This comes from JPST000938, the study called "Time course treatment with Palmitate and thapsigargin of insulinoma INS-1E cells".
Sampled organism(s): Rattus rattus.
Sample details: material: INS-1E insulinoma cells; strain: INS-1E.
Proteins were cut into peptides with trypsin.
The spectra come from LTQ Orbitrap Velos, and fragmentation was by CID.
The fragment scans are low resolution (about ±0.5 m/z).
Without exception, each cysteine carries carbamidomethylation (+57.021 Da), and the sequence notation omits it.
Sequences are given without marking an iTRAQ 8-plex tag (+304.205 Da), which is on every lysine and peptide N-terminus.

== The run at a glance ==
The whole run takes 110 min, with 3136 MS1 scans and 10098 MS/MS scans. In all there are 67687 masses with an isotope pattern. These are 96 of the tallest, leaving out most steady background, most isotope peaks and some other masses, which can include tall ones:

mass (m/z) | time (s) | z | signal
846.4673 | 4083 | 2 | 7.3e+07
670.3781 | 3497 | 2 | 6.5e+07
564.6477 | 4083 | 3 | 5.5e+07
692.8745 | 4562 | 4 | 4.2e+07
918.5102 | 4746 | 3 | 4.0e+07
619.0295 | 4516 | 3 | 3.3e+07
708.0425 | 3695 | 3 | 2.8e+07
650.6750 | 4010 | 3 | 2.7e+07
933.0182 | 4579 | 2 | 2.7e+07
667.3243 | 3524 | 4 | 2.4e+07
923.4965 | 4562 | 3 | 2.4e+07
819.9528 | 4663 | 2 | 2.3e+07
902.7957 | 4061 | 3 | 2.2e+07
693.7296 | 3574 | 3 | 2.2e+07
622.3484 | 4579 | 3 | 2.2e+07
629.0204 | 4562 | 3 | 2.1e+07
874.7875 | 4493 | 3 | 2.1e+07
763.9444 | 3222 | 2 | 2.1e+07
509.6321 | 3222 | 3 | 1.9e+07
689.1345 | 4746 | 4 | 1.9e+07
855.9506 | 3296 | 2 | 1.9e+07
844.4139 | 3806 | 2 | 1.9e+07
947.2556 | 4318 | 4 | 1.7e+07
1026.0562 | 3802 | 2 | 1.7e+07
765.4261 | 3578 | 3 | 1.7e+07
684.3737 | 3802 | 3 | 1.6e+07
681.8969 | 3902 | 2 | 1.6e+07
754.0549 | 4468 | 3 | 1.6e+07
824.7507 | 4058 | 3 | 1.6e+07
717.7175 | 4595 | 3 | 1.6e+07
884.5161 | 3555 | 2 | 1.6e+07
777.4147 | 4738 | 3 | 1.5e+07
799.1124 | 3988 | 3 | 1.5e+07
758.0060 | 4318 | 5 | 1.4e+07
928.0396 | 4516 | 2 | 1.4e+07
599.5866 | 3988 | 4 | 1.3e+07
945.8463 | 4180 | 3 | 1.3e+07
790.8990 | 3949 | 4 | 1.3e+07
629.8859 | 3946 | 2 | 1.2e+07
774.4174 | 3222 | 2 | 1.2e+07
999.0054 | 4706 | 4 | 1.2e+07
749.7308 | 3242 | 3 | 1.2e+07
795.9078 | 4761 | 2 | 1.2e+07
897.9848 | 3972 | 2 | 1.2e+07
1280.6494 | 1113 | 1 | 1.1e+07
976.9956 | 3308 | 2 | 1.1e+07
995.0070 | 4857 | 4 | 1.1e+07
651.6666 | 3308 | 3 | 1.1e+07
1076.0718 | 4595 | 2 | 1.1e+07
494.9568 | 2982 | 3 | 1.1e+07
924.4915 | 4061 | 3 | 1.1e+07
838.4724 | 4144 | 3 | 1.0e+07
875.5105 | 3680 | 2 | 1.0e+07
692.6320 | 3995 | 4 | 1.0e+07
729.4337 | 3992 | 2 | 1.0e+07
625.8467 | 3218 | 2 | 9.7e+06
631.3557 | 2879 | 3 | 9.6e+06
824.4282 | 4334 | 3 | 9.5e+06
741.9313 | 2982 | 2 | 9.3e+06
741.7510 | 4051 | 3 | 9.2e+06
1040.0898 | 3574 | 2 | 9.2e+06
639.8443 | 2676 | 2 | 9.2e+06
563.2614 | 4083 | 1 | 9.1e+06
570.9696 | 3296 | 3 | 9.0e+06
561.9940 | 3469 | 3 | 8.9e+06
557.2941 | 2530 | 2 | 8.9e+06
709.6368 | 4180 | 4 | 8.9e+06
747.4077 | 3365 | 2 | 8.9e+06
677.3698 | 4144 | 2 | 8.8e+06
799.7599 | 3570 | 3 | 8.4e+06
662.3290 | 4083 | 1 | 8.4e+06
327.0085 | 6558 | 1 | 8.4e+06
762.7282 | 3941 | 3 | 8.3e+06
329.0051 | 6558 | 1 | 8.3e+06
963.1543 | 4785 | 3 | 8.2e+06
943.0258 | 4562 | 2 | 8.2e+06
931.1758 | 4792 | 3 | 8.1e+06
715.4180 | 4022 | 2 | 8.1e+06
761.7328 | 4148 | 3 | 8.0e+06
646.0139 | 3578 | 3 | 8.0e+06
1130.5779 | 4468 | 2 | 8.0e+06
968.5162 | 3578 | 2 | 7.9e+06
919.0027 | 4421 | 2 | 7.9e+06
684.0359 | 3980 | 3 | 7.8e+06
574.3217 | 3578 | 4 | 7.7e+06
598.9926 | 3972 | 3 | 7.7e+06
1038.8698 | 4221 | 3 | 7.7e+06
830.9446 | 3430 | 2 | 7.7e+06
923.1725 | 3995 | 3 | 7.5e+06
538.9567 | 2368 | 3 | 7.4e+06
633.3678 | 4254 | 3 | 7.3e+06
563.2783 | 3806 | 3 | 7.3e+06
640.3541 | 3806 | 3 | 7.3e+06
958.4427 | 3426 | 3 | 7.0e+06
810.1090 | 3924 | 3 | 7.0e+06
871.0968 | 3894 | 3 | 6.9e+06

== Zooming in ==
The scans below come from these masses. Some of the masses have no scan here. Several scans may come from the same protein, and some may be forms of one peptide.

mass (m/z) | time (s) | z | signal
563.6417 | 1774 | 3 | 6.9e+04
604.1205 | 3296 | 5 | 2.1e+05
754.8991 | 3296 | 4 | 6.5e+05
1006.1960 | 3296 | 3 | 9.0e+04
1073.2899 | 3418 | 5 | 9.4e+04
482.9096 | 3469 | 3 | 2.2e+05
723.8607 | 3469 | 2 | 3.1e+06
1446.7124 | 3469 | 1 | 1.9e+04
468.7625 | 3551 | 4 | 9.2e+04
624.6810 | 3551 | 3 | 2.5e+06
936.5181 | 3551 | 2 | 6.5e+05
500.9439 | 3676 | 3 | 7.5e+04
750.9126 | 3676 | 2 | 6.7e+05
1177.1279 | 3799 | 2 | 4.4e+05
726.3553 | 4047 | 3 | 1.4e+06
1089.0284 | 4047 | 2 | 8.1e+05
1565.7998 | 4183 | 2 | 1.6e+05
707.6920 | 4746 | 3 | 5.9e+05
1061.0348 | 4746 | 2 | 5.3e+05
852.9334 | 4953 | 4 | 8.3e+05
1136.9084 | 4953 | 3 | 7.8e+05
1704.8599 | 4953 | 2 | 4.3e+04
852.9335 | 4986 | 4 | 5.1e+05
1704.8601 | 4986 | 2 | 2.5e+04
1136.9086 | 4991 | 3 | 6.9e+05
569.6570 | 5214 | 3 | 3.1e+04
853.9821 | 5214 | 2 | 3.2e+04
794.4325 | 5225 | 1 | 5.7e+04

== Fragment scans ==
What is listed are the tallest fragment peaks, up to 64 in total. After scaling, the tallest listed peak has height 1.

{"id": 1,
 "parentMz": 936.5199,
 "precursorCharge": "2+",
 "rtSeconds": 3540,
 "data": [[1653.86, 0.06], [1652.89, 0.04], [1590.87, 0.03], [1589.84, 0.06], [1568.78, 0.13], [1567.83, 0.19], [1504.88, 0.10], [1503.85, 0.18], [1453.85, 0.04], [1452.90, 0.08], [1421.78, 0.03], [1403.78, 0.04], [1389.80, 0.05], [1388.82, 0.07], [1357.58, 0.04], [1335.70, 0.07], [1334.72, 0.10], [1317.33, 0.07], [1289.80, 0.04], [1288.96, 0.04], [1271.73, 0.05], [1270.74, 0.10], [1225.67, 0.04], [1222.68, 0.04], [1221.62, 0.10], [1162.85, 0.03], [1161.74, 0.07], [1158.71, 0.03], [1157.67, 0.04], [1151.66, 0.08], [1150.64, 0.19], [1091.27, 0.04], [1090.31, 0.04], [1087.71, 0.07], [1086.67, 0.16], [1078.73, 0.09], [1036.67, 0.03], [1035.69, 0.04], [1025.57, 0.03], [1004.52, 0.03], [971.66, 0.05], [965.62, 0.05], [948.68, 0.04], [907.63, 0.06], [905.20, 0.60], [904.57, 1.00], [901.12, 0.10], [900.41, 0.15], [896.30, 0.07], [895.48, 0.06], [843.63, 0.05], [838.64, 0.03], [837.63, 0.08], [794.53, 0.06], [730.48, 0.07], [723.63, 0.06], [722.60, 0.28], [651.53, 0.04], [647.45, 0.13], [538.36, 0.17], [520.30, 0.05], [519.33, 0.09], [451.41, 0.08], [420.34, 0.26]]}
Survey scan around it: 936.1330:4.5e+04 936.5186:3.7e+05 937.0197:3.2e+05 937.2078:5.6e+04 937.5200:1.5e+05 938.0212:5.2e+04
Ranked matches:
#1 DVQM[Oxidation]LQDAISK | 99%
Source protein: Hsp90 co-chaperone Cdc37 (Cdc37, Q63692, Rattus norvegicus)
Assignments: 420.34 (b_1+), 451.41 (y_1+), 519.33 (b_2+), 538.36 (y_2+), 647.45 (b_3+), 651.53 (y_3+), 722.60 (y_4+), 723.63 (y_4+ 13C), 794.53 (b_4+), 837.63 (y_5+), 838.64 (y_5+ 13C), 907.63 (b_5+), 948.68 (y_6-NH3+), 965.62 (y_6+), 1035.69 (b_6+), 1036.67 (b_6+ 13C), 1078.73 (y_7+), 1150.64 (b_7+), 1151.66 (b_7+ 13C), 1221.62 (b_8+), 1222.68 (b_8+ 13C), 1225.67 (y_8+), 1334.72 (b_9+), 1335.70 (b_9+ 13C), 1403.78 (b_10-H2O+), 1421.78 (b_10+), 1452.90 (y_10+), 1453.85 (y_10+ 13C)

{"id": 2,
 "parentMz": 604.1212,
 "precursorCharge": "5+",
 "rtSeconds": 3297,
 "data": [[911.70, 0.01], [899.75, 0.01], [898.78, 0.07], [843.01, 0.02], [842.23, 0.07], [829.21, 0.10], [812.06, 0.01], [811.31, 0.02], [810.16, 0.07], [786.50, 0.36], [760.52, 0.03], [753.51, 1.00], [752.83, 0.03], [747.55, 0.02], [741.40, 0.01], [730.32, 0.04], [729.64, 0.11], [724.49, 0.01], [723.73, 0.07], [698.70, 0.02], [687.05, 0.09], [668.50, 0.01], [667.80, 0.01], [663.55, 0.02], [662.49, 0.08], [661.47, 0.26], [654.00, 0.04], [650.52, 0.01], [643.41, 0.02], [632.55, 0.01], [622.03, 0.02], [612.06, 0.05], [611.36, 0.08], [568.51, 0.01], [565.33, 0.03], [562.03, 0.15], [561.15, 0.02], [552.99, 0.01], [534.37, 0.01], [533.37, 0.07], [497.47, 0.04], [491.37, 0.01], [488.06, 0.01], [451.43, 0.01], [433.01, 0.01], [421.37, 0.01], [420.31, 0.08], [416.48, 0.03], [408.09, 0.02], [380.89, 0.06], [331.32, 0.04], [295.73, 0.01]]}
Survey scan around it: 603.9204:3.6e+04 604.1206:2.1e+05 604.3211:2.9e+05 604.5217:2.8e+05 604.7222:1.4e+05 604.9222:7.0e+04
Ranked matches:
#1 DLGAVAQVHAEN[Deamidated]GDIVEEEQKR | 95%
Source protein: Dihydropyrimidinase-related protein 4 (Dpysl4, Q62951, Rattus norvegicus)
Assignments: 420.31 (b_1+), 421.37 (b_1+ 13C), 497.47 (y_5++), 533.37 (b_2+), 534.37 (b_2+ 13C), 562.03 (y_6++), 611.36 (y_7++), 643.41 (b_4-H2O+), 661.47 (b_4+), 662.49 (b_4+ 13C), 687.05 (y_15+++), 729.64 (y_16+++), 753.51 (y_17+++), 760.52 (b_5+), 786.50 (y_18+++), 829.21 (y_20+++), 842.23 (b_14++), 898.78 (b_15++)

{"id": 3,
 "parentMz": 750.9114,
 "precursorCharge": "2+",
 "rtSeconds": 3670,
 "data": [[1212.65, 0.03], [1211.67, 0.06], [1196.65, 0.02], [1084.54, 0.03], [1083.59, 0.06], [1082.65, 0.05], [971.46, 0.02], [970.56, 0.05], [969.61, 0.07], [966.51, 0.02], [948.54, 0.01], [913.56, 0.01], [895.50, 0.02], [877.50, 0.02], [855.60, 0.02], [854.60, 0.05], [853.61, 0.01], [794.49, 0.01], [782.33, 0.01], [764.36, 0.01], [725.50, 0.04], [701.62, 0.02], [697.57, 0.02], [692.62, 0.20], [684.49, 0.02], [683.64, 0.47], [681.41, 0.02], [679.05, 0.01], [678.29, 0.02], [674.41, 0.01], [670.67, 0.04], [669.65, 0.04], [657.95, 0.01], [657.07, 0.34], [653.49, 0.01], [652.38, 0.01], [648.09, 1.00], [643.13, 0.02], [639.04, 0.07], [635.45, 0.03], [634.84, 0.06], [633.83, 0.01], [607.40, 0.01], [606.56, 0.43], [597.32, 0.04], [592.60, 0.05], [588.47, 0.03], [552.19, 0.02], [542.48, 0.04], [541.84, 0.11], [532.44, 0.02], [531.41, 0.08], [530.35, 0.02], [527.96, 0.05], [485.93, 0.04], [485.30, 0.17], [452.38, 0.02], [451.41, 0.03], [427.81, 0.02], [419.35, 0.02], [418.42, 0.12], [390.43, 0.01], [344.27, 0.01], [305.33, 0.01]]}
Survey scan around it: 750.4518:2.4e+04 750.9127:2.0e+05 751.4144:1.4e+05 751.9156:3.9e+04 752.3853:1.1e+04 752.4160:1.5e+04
Ranked matches:
#1 IIGHEDLETAV | 99%
Source protein: Diacylglycerol kinase iota (Dgki, F1MAB7, Rattus norvegicus)
Assignments: 418.42 (b_1+), 485.30 (b_6++), 531.41 (b_2+), 541.84 (b_7++), 588.47 (b_3+), 606.56 (b_8++), 648.09 (b_9-H2O++), 657.07 (b_9++), 683.64 (b_10-H2O++), 692.62 (b_10++), 725.50 (b_4+), 854.60 (b_5+), 855.60 (b_5+ 13C), 969.61 (b_6+), 1082.65 (b_7+), 1083.59 (y_10+), 1084.54 (y_10+ 13C), 1211.67 (b_8+), 1212.65 (b_8+ 13C)

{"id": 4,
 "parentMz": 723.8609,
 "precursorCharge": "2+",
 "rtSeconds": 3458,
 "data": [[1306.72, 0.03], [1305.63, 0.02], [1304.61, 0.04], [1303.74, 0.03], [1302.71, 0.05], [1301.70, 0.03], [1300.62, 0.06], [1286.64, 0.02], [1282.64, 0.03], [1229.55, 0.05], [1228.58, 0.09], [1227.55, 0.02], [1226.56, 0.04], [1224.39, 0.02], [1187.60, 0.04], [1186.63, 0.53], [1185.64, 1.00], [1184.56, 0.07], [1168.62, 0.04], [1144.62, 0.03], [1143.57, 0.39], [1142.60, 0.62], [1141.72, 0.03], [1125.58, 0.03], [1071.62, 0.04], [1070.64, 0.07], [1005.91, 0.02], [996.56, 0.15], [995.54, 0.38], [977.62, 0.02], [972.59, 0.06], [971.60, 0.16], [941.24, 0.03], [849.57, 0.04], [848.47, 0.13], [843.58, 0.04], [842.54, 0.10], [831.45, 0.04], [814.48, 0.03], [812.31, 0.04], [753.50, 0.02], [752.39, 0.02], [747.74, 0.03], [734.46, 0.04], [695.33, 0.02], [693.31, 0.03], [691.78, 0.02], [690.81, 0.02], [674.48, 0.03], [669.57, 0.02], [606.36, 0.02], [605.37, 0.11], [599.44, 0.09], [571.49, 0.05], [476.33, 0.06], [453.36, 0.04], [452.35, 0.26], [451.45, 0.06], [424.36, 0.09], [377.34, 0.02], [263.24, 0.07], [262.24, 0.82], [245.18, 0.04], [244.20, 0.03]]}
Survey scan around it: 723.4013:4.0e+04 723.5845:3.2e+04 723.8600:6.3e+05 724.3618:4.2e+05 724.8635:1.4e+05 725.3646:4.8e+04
Ranked matches:
#1 FFNEEVDSR | 99%
Source protein: Complex I assembly factor ACAD9, mitochondrial (Acad9, B1WC61, Rattus norvegicus)
Assignments: 244.20 (y_2-H2O+), 245.18 (y_2-NH3+), 262.24 (y_2+), 377.34 (y_3+), 424.36 (a_1+), 452.35 (b_1+), 453.36 (b_1+ 13C), 476.33 (y_4+), 571.49 (a_2+), 599.44 (b_2+), 605.37 (y_5+), 606.36 (y_5+ 13C), 734.46 (y_6+), 814.48 (a_4+), 831.45 (y_7-NH3+), 842.54 (b_4+), 843.58 (b_4+ 13C), 848.47 (y_7+), 849.57 (y_7+ 13C), 971.60 (b_5+), 972.59 (b_5+ 13C), 995.54 (y_8+), 996.56 (y_8+ 13C), 1070.64 (b_6+), 1071.62 (b_6+ 13C), 1168.62 (b_7-NH3+), 1185.64 (b_7+), 1186.63 (b_7+ 13C)

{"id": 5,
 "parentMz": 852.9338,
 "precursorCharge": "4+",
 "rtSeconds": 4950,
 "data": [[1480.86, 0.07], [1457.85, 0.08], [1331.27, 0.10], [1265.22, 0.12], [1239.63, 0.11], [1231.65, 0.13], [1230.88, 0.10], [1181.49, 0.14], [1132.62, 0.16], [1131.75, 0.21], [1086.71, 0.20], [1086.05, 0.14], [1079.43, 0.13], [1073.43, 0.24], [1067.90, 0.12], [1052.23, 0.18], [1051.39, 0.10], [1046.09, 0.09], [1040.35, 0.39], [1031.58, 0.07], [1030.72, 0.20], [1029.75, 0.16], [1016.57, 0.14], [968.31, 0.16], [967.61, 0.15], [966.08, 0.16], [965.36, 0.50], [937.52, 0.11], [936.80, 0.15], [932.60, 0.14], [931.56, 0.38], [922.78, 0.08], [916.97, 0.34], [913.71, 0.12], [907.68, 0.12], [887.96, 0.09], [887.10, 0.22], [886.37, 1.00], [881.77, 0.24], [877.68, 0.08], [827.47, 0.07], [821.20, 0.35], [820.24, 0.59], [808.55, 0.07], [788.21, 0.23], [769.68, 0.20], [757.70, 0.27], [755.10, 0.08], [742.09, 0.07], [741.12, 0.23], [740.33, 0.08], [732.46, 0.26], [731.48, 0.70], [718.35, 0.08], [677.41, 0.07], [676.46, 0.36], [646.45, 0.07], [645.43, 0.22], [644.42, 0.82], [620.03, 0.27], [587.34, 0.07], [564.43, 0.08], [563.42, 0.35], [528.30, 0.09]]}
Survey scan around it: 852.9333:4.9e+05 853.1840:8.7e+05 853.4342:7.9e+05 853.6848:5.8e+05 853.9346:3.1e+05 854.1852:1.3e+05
Ranked matches:
#1 M[Oxidation]GVEAVM[Oxidation]ALLEGTPDTPACVVSLSGNQAVR | 90%
Source protein: ATP-dependent 6-phosphofructokinase (Pfkm, A0A0G2KBC7, Rattus norvegicus)
Assignments: 563.42 (b_8++), 587.34 (y_5+), 644.42 (y_6+), 645.43 (y_6+ 13C), 676.46 (b_10++), 731.48 (y_7+), 732.46 (y_7+ 13C), 808.55 (b_5+), 820.24 (b_13++), 827.47 (y_8-NH3+), 886.37 (y_17++), 907.68 (b_6+), 916.97 (b_15-H2O++), 931.56 (y_9+), 932.60 (y_9+ 13C), 936.80 (y_18++), 965.36 (y_19++), 967.61 (b_16-H2O++), 1029.75 (y_20++), 1030.72 (y_10+), 1031.58 (y_10+ 13C), 1086.05 (y_21++), 1131.75 (b_19-H2O++), 1230.88 (b_21-H2O++), 1239.63 (b_21++), 1457.85 (y_14+), 1480.86 (b_11+)

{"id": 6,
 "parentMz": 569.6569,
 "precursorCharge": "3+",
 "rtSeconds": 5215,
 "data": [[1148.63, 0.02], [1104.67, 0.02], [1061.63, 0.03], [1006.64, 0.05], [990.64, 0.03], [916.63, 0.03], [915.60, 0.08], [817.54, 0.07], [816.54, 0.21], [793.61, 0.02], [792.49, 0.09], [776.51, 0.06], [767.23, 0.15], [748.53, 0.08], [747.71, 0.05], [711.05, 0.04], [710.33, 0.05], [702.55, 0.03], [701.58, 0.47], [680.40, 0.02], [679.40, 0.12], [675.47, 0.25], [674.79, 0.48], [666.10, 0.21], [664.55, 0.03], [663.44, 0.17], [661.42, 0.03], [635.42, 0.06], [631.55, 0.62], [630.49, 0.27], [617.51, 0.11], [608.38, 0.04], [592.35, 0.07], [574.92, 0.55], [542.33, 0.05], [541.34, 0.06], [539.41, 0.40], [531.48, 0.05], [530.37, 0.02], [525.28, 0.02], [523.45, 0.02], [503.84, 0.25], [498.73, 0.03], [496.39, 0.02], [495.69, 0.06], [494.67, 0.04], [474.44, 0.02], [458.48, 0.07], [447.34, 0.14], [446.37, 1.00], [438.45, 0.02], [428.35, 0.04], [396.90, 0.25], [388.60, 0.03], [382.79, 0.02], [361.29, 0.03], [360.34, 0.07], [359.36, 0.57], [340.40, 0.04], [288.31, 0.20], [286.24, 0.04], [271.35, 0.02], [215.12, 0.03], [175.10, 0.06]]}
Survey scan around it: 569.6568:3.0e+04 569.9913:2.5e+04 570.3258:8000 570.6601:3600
Ranked matches:
#1 EETAGVVSTQLIR | 90%
Source protein: Rano class II histocompatibility antigen, B-1 beta chain (RT1-Bb, P29826, Rattus norvegicus)
Assignments: 175.10 (y_1+), 288.31 (y_2+), 359.36 (y_6++), 396.90 (b_5++), 446.37 (b_6++), 458.48 (y_8++), 530.37 (b_8-H2O++), 539.41 (b_8++), 630.49 (y_5+), 701.58 (b_11-H2O++), 767.23 (b_12++), 792.49 (b_5+), 793.61 (b_5+ 13C), 816.54 (y_7+), 817.54 (y_7+ 13C), 915.60 (y_8+), 916.63 (y_8+ 13C), 990.64 (b_7+)

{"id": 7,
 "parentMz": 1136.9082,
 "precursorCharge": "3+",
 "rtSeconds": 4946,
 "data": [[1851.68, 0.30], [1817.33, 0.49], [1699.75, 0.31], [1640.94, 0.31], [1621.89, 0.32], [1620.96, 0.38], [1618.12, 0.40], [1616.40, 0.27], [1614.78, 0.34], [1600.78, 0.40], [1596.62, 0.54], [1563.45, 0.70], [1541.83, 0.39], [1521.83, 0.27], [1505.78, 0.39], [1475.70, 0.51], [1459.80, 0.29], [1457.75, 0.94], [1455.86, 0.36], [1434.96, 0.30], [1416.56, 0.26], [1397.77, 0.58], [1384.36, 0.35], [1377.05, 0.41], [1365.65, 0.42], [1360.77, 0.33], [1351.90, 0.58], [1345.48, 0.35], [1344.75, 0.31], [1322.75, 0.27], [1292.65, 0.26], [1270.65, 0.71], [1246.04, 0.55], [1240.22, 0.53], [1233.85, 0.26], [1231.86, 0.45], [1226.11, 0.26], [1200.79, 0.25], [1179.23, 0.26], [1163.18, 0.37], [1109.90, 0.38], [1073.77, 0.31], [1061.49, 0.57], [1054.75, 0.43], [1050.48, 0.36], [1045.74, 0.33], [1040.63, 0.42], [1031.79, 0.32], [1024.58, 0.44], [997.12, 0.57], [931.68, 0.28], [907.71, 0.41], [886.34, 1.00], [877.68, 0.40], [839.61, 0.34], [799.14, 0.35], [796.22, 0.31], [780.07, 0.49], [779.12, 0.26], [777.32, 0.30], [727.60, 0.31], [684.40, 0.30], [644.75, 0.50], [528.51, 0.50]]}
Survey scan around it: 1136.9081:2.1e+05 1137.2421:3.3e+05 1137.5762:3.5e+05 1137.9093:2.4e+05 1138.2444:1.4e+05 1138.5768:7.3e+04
Ranked matches:
#1 MGVEAVM[Dioxidation]ALLEGTPDTPACVVSLSGNQAVR | 20%
#2 M[Dioxidation]GVEAVMALLEGTPDTPACVVSLSGNQAVR | 15%
The doubt is over which residue is modified.
Source protein: ATP-dependent 6-phosphofructokinase (Pfkm, A0A0G2KBC7, Rattus norvegicus), if the peptide is right
Assignments, assuming the first: 644.75 (y_6+), 780.07 (y_15++), 886.34 (y_17++), 931.68 (y_9+), 1054.75 (b_7+), 1344.75 (y_26++), 1351.90 (b_10+), 1360.77 (y_13+), 1457.75 (y_14+), 1459.80 (b_26-H2O++), 1618.12 (b_29++)

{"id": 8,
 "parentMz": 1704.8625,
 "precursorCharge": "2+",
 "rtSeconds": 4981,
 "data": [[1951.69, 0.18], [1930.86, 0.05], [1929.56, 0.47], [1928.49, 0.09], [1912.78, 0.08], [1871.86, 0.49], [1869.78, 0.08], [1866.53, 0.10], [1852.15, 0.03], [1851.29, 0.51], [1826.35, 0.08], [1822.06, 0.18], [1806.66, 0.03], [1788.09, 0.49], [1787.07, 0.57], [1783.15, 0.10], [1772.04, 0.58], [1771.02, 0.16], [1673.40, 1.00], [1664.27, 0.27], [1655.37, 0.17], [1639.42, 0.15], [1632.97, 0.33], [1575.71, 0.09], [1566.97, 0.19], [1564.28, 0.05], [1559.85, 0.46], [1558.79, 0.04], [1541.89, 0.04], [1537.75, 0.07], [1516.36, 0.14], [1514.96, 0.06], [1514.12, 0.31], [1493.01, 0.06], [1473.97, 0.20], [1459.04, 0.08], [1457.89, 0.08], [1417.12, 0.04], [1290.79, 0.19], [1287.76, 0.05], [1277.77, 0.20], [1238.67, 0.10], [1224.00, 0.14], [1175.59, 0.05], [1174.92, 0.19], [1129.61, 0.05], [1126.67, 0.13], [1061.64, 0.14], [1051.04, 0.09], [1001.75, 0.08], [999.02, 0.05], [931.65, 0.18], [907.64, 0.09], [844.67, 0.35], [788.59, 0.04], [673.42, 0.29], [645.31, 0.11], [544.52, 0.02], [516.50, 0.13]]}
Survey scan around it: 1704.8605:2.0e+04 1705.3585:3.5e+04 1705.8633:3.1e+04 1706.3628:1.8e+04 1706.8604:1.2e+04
The same neutral mass as scan 5, in a different charge state. Recurring here: that scan's b_6+, y_9+ and y_14+.
Ranked matches:
#1 M[Oxidation]GVEAVM[Oxidation]ALLEGTPDTPACVVSLSGNQAVR | 90%
Source protein: ATP-dependent 6-phosphofructokinase (Pfkm, A0A0G2KBC7, Rattus norvegicus)
Assignments: 844.67 (y_8+), 907.64 (b_6+), 931.65 (y_9+), 1129.61 (y_11+), 1238.67 (b_9+), 1457.89 (y_14+), 1459.04 (y_14+ 13C), 1537.75 (b_12+), 1541.89 (y_15-NH3+), 1558.79 (y_15+), 1771.02 (y_17+), 1851.29 (b_15+), 1852.15 (b_15+ 13C), 1871.86 (y_18+)

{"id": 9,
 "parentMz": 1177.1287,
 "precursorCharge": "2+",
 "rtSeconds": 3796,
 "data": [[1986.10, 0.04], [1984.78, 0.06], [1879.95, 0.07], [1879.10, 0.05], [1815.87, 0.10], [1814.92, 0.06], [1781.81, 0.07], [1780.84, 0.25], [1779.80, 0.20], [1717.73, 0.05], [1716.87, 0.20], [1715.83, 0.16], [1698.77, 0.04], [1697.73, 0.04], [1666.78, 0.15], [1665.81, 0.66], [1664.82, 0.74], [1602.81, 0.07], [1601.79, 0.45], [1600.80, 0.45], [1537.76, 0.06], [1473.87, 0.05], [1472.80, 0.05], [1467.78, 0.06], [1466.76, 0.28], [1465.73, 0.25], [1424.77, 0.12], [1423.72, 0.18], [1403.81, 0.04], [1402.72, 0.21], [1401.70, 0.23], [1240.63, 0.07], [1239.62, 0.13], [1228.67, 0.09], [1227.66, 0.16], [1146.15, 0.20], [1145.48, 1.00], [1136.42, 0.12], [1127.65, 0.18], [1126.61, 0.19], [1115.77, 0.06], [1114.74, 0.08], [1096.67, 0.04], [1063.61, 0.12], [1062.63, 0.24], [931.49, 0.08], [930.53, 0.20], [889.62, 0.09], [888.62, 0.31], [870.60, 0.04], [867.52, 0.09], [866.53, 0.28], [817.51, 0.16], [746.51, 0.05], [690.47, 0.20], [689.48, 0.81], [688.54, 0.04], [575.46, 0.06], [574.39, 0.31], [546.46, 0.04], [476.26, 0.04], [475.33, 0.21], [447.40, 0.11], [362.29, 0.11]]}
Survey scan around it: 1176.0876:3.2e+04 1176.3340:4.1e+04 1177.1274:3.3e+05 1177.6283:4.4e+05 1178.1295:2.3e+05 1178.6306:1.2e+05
Ranked matches:
#1 GIVN[Deamidated]GAAPELPVPTGGPM[Oxidation]AGAR | 70%
#2 GIVN[Deamidated]GAAPELPVPTGGP[Oxidation]MAGAR | 15%
The doubt is over which residue is modified.
Source protein: V-type proton ATPase subunit B, brain isoform (Atp6v1b2, P62815, Rattus norvegicus)
Assignments, assuming the first: 362.29 (b_1+), 447.40 (a_2+), 475.33 (b_2+), 476.26 (b_2+ 13C), 546.46 (a_3+), 574.39 (b_3+), 575.46 (b_3+ 13C), 689.48 (b_4+), 690.47 (b_4+ 13C), 746.51 (b_5+), 817.51 (b_6+), 870.60 (b_7-H2O+), 888.62 (b_7+), 889.62 (b_7+ 13C), 930.53 (y_10+), 931.49 (y_10+ 13C), 1096.67 (b_9-H2O+), 1114.74 (b_9+), 1115.77 (b_9+ 13C), 1126.61 (y_12+), 1227.66 (b_10+), 1228.67 (b_10+ 13C), 1239.62 (y_13+), 1240.63 (y_13+ 13C), 1423.72 (b_12+), 1424.77 (b_12+ 13C), 1465.73 (y_15+), 1664.82 (y_18+), 1665.81 (y_18+ 13C), 1779.80 (y_19+), 1780.84 (y_19+ 13C), 1814.92 (b_17-H2O+), 1879.10 (y_20+)

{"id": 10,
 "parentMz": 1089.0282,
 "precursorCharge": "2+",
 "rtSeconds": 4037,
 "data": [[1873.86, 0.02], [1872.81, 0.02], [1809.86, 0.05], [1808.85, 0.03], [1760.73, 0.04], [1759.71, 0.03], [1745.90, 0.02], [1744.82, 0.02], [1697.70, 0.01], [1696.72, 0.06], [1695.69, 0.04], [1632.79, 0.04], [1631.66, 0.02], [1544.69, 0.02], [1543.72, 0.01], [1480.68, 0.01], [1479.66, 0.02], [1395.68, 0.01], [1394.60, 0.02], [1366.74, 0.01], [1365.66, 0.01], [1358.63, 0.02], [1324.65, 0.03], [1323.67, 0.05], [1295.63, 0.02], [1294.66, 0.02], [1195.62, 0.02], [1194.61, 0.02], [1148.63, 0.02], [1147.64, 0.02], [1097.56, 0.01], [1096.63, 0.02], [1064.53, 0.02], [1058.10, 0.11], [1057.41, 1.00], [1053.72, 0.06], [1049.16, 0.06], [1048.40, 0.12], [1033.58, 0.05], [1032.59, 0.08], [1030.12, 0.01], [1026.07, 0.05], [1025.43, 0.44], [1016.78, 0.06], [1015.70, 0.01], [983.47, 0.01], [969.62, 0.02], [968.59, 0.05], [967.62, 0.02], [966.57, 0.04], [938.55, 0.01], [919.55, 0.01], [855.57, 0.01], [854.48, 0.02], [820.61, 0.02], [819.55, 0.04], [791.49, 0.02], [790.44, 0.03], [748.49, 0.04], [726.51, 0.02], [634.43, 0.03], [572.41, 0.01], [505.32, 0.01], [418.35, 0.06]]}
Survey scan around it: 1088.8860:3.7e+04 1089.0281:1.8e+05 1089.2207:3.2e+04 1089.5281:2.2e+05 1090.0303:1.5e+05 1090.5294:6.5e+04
Ranked matches:
#1 LSENAFDLEAM[Oxidation]SM[Oxidation]LNR | 90%
Source protein: Protein SON (Son, F1MAQ7, Rattus norvegicus)
Assignments: 418.35 (b_1+), 634.43 (b_3+), 748.49 (b_4+), 819.55 (b_5+), 820.61 (b_5+ 13C), 854.48 (y_7+), 966.57 (b_6+), 967.62 (b_6+ 13C), 1053.72 (a_7+), 1064.53 (b_7-NH3+), 1096.63 (y_9+), 1097.56 (y_9+ 13C), 1323.67 (b_9+), 1324.65 (b_9+ 13C), 1759.71 (y_15+)

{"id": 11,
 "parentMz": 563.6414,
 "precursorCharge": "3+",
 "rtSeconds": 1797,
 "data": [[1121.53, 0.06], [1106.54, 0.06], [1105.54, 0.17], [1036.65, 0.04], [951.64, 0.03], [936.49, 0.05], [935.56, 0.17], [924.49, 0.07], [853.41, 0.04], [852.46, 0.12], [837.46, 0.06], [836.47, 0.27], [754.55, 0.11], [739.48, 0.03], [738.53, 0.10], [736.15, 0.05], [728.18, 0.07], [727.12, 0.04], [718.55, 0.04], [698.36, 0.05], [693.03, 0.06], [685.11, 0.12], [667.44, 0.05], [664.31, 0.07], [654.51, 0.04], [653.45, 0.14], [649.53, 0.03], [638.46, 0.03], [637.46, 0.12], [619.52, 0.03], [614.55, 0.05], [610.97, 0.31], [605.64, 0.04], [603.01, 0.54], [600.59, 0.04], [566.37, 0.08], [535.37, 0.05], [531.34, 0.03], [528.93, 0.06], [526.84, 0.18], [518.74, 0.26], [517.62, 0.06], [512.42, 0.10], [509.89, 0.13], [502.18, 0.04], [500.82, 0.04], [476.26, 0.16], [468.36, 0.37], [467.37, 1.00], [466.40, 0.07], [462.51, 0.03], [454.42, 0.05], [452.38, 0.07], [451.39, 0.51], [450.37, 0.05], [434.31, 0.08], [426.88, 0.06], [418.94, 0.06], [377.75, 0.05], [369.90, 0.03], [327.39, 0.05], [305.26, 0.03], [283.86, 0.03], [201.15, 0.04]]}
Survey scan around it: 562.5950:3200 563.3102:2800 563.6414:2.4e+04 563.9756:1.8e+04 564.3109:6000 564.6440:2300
Ranked matches:
#1 YGTNPNTGEK | 35%
Source protein: RING-type E3 ubiquitin transferase (ENSRNOG00000065552, A0A8I5ZJI5, Rattus norvegicus), if the peptide is right
Assignments: 426.88 (y_5++), 434.31 (y_1-NH3+), 451.39 (y_1+), 452.38 (y_1+ 13C), 467.37 (b_6-H2O++), 476.26 (b_6++), 526.84 (b_7++), 610.97 (b_9-H2O++), 619.52 (y_3-H2O+), 637.46 (y_3+), 638.46 (y_3+ 13C), 738.53 (y_4+), 739.48 (y_4+ 13C), 852.46 (y_5+), 853.41 (y_5+ 13C), 951.64 (b_6+)

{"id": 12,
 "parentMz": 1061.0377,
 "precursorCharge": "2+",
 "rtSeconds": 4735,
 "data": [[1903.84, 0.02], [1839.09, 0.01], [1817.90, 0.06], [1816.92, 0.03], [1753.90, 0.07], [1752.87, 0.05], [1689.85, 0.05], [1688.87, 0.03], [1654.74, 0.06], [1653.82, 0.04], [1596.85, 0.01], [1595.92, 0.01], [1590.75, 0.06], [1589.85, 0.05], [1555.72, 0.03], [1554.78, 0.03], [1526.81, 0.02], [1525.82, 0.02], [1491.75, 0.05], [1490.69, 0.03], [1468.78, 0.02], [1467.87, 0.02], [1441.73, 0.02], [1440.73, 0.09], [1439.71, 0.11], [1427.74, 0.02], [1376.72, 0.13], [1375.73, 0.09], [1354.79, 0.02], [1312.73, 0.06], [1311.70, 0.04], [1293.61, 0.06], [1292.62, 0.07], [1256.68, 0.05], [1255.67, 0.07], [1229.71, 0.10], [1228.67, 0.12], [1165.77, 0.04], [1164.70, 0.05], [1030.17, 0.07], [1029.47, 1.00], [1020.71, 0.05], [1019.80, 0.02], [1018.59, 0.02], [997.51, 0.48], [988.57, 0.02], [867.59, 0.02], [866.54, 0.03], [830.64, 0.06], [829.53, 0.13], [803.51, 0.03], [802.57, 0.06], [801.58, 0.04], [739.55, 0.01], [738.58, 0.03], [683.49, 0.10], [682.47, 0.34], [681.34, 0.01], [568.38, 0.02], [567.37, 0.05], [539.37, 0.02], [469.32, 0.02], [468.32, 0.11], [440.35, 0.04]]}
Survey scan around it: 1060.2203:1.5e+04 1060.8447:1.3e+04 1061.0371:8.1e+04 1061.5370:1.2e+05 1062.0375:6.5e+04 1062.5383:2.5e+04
Ranked matches:
#1 YVDFPITDVLQM[Oxidation]M[Oxidation]GR | 99%
Source protein: Activating signal cointegrator 1 complex subunit 3 (Ascc3, F1LPQ2, Rattus norvegicus)
Assignments: 440.35 (a_1+), 468.32 (b_1+), 469.32 (b_1+ 13C), 539.37 (a_2+), 567.37 (b_2+), 568.38 (b_2+ 13C), 682.47 (b_3+), 683.49 (b_3+ 13C), 801.58 (a_4+), 829.53 (b_4+), 830.64 (b_4+ 13C), 866.54 (y_7+), 867.59 (y_7+ 13C), 1255.67 (b_8+), 1256.68 (b_8+ 13C), 1292.62 (y_11+), 1293.61 (y_11+ 13C), 1354.79 (b_9+), 1439.71 (y_12+), 1440.73 (y_12+ 13C), 1467.87 (b_10+), 1468.78 (b_10+ 13C), 1554.78 (y_13+), 1555.72 (y_13+ 13C), 1595.92 (b_11+), 1596.85 (b_11+ 13C), 1653.82 (y_14+)

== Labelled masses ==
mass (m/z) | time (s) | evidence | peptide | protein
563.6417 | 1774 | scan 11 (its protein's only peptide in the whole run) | YGTNPNTGEK (only a guess) | RING-type E3 ubiquitin transferase (A0A8I5ZJI5), if the peptide is right (rests on one peptide)
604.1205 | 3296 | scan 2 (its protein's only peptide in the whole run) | DLGAVAQVHAEN[Deamidated]GDIVEEEQKR | Dpysl4 (rests on one peptide)
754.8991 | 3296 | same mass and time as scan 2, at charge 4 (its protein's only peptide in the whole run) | DLGAVAQVHAEN[Deamidated]GDIVEEEQKR | Dpysl4 (rests on one peptide)
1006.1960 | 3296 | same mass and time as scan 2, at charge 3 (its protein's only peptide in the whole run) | DLGAVAQVHAEN[Deamidated]GDIVEEEQKR | Dpysl4 (rests on one peptide)
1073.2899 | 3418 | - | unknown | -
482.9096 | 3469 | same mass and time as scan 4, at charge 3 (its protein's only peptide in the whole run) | FFNEEVDSR | Acad9 (rests on one peptide)
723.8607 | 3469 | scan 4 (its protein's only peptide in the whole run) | FFNEEVDSR | Acad9 (rests on one peptide)
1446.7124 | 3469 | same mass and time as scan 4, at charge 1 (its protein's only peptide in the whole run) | FFNEEVDSR | Acad9 (rests on one peptide)
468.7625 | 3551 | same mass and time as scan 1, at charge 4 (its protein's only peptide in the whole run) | DVQM[Oxidation]LQDAISK | Cdc37 (rests on one peptide)
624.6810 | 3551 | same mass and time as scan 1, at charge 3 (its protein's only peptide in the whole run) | DVQM[Oxidation]LQDAISK | Cdc37 (rests on one peptide)
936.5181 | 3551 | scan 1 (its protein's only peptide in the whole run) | DVQM[Oxidation]LQDAISK | Cdc37 (rests on one peptide)
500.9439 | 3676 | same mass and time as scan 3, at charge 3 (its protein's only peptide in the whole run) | IIGHEDLETAV | Dgki (rests on one peptide)
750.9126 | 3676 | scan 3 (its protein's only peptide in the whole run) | IIGHEDLETAV | Dgki (rests on one peptide)
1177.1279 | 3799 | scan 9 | GIVN[Deamidated]GAAPELPVPTGGPM[Oxidation]AGAR (site uncertain) | Atp6v1b2
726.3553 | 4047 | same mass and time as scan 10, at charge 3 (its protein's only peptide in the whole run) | LSENAFDLEAM[Oxidation]SM[Oxidation]LNR | Son (rests on one peptide)
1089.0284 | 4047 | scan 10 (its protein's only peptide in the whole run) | LSENAFDLEAM[Oxidation]SM[Oxidation]LNR | Son (rests on one peptide)
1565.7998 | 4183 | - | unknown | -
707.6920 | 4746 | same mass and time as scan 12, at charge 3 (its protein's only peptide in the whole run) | YVDFPITDVLQM[Oxidation]M[Oxidation]GR | Ascc3 (rests on one peptide)
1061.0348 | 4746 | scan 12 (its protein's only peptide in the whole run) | YVDFPITDVLQM[Oxidation]M[Oxidation]GR | Ascc3 (rests on one peptide)
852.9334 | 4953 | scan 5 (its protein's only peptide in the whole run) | M[Oxidation]GVEAVM[Oxidation]ALLEGTPDTPACVVSLSGNQAVR | Pfkm (rests on one peptide)
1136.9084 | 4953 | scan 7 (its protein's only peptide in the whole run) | MGVEAVM[Dioxidation]ALLEGTPDTPACVVSLSGNQAVR (only a guess) | Pfkm, if the peptide is right (rests on one peptide)
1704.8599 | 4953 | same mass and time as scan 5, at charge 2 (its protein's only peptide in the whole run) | M[Oxidation]GVEAVM[Oxidation]ALLEGTPDTPACVVSLSGNQAVR | Pfkm (rests on one peptide)
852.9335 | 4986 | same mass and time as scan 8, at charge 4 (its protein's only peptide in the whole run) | M[Oxidation]GVEAVM[Oxidation]ALLEGTPDTPACVVSLSGNQAVR | Pfkm (rests on one peptide)
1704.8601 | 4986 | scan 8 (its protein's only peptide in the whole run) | M[Oxidation]GVEAVM[Oxidation]ALLEGTPDTPACVVSLSGNQAVR | Pfkm (rests on one peptide)
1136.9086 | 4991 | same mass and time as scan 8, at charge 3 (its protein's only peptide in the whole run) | M[Oxidation]GVEAVM[Oxidation]ALLEGTPDTPACVVSLSGNQAVR | Pfkm (rests on one peptide)
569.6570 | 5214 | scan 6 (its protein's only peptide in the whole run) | EETAGVVSTQLIR | RT1-Bb (rests on one peptide)
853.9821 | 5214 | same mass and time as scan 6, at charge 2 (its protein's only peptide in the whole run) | EETAGVVSTQLIR | RT1-Bb (rests on one peptide)
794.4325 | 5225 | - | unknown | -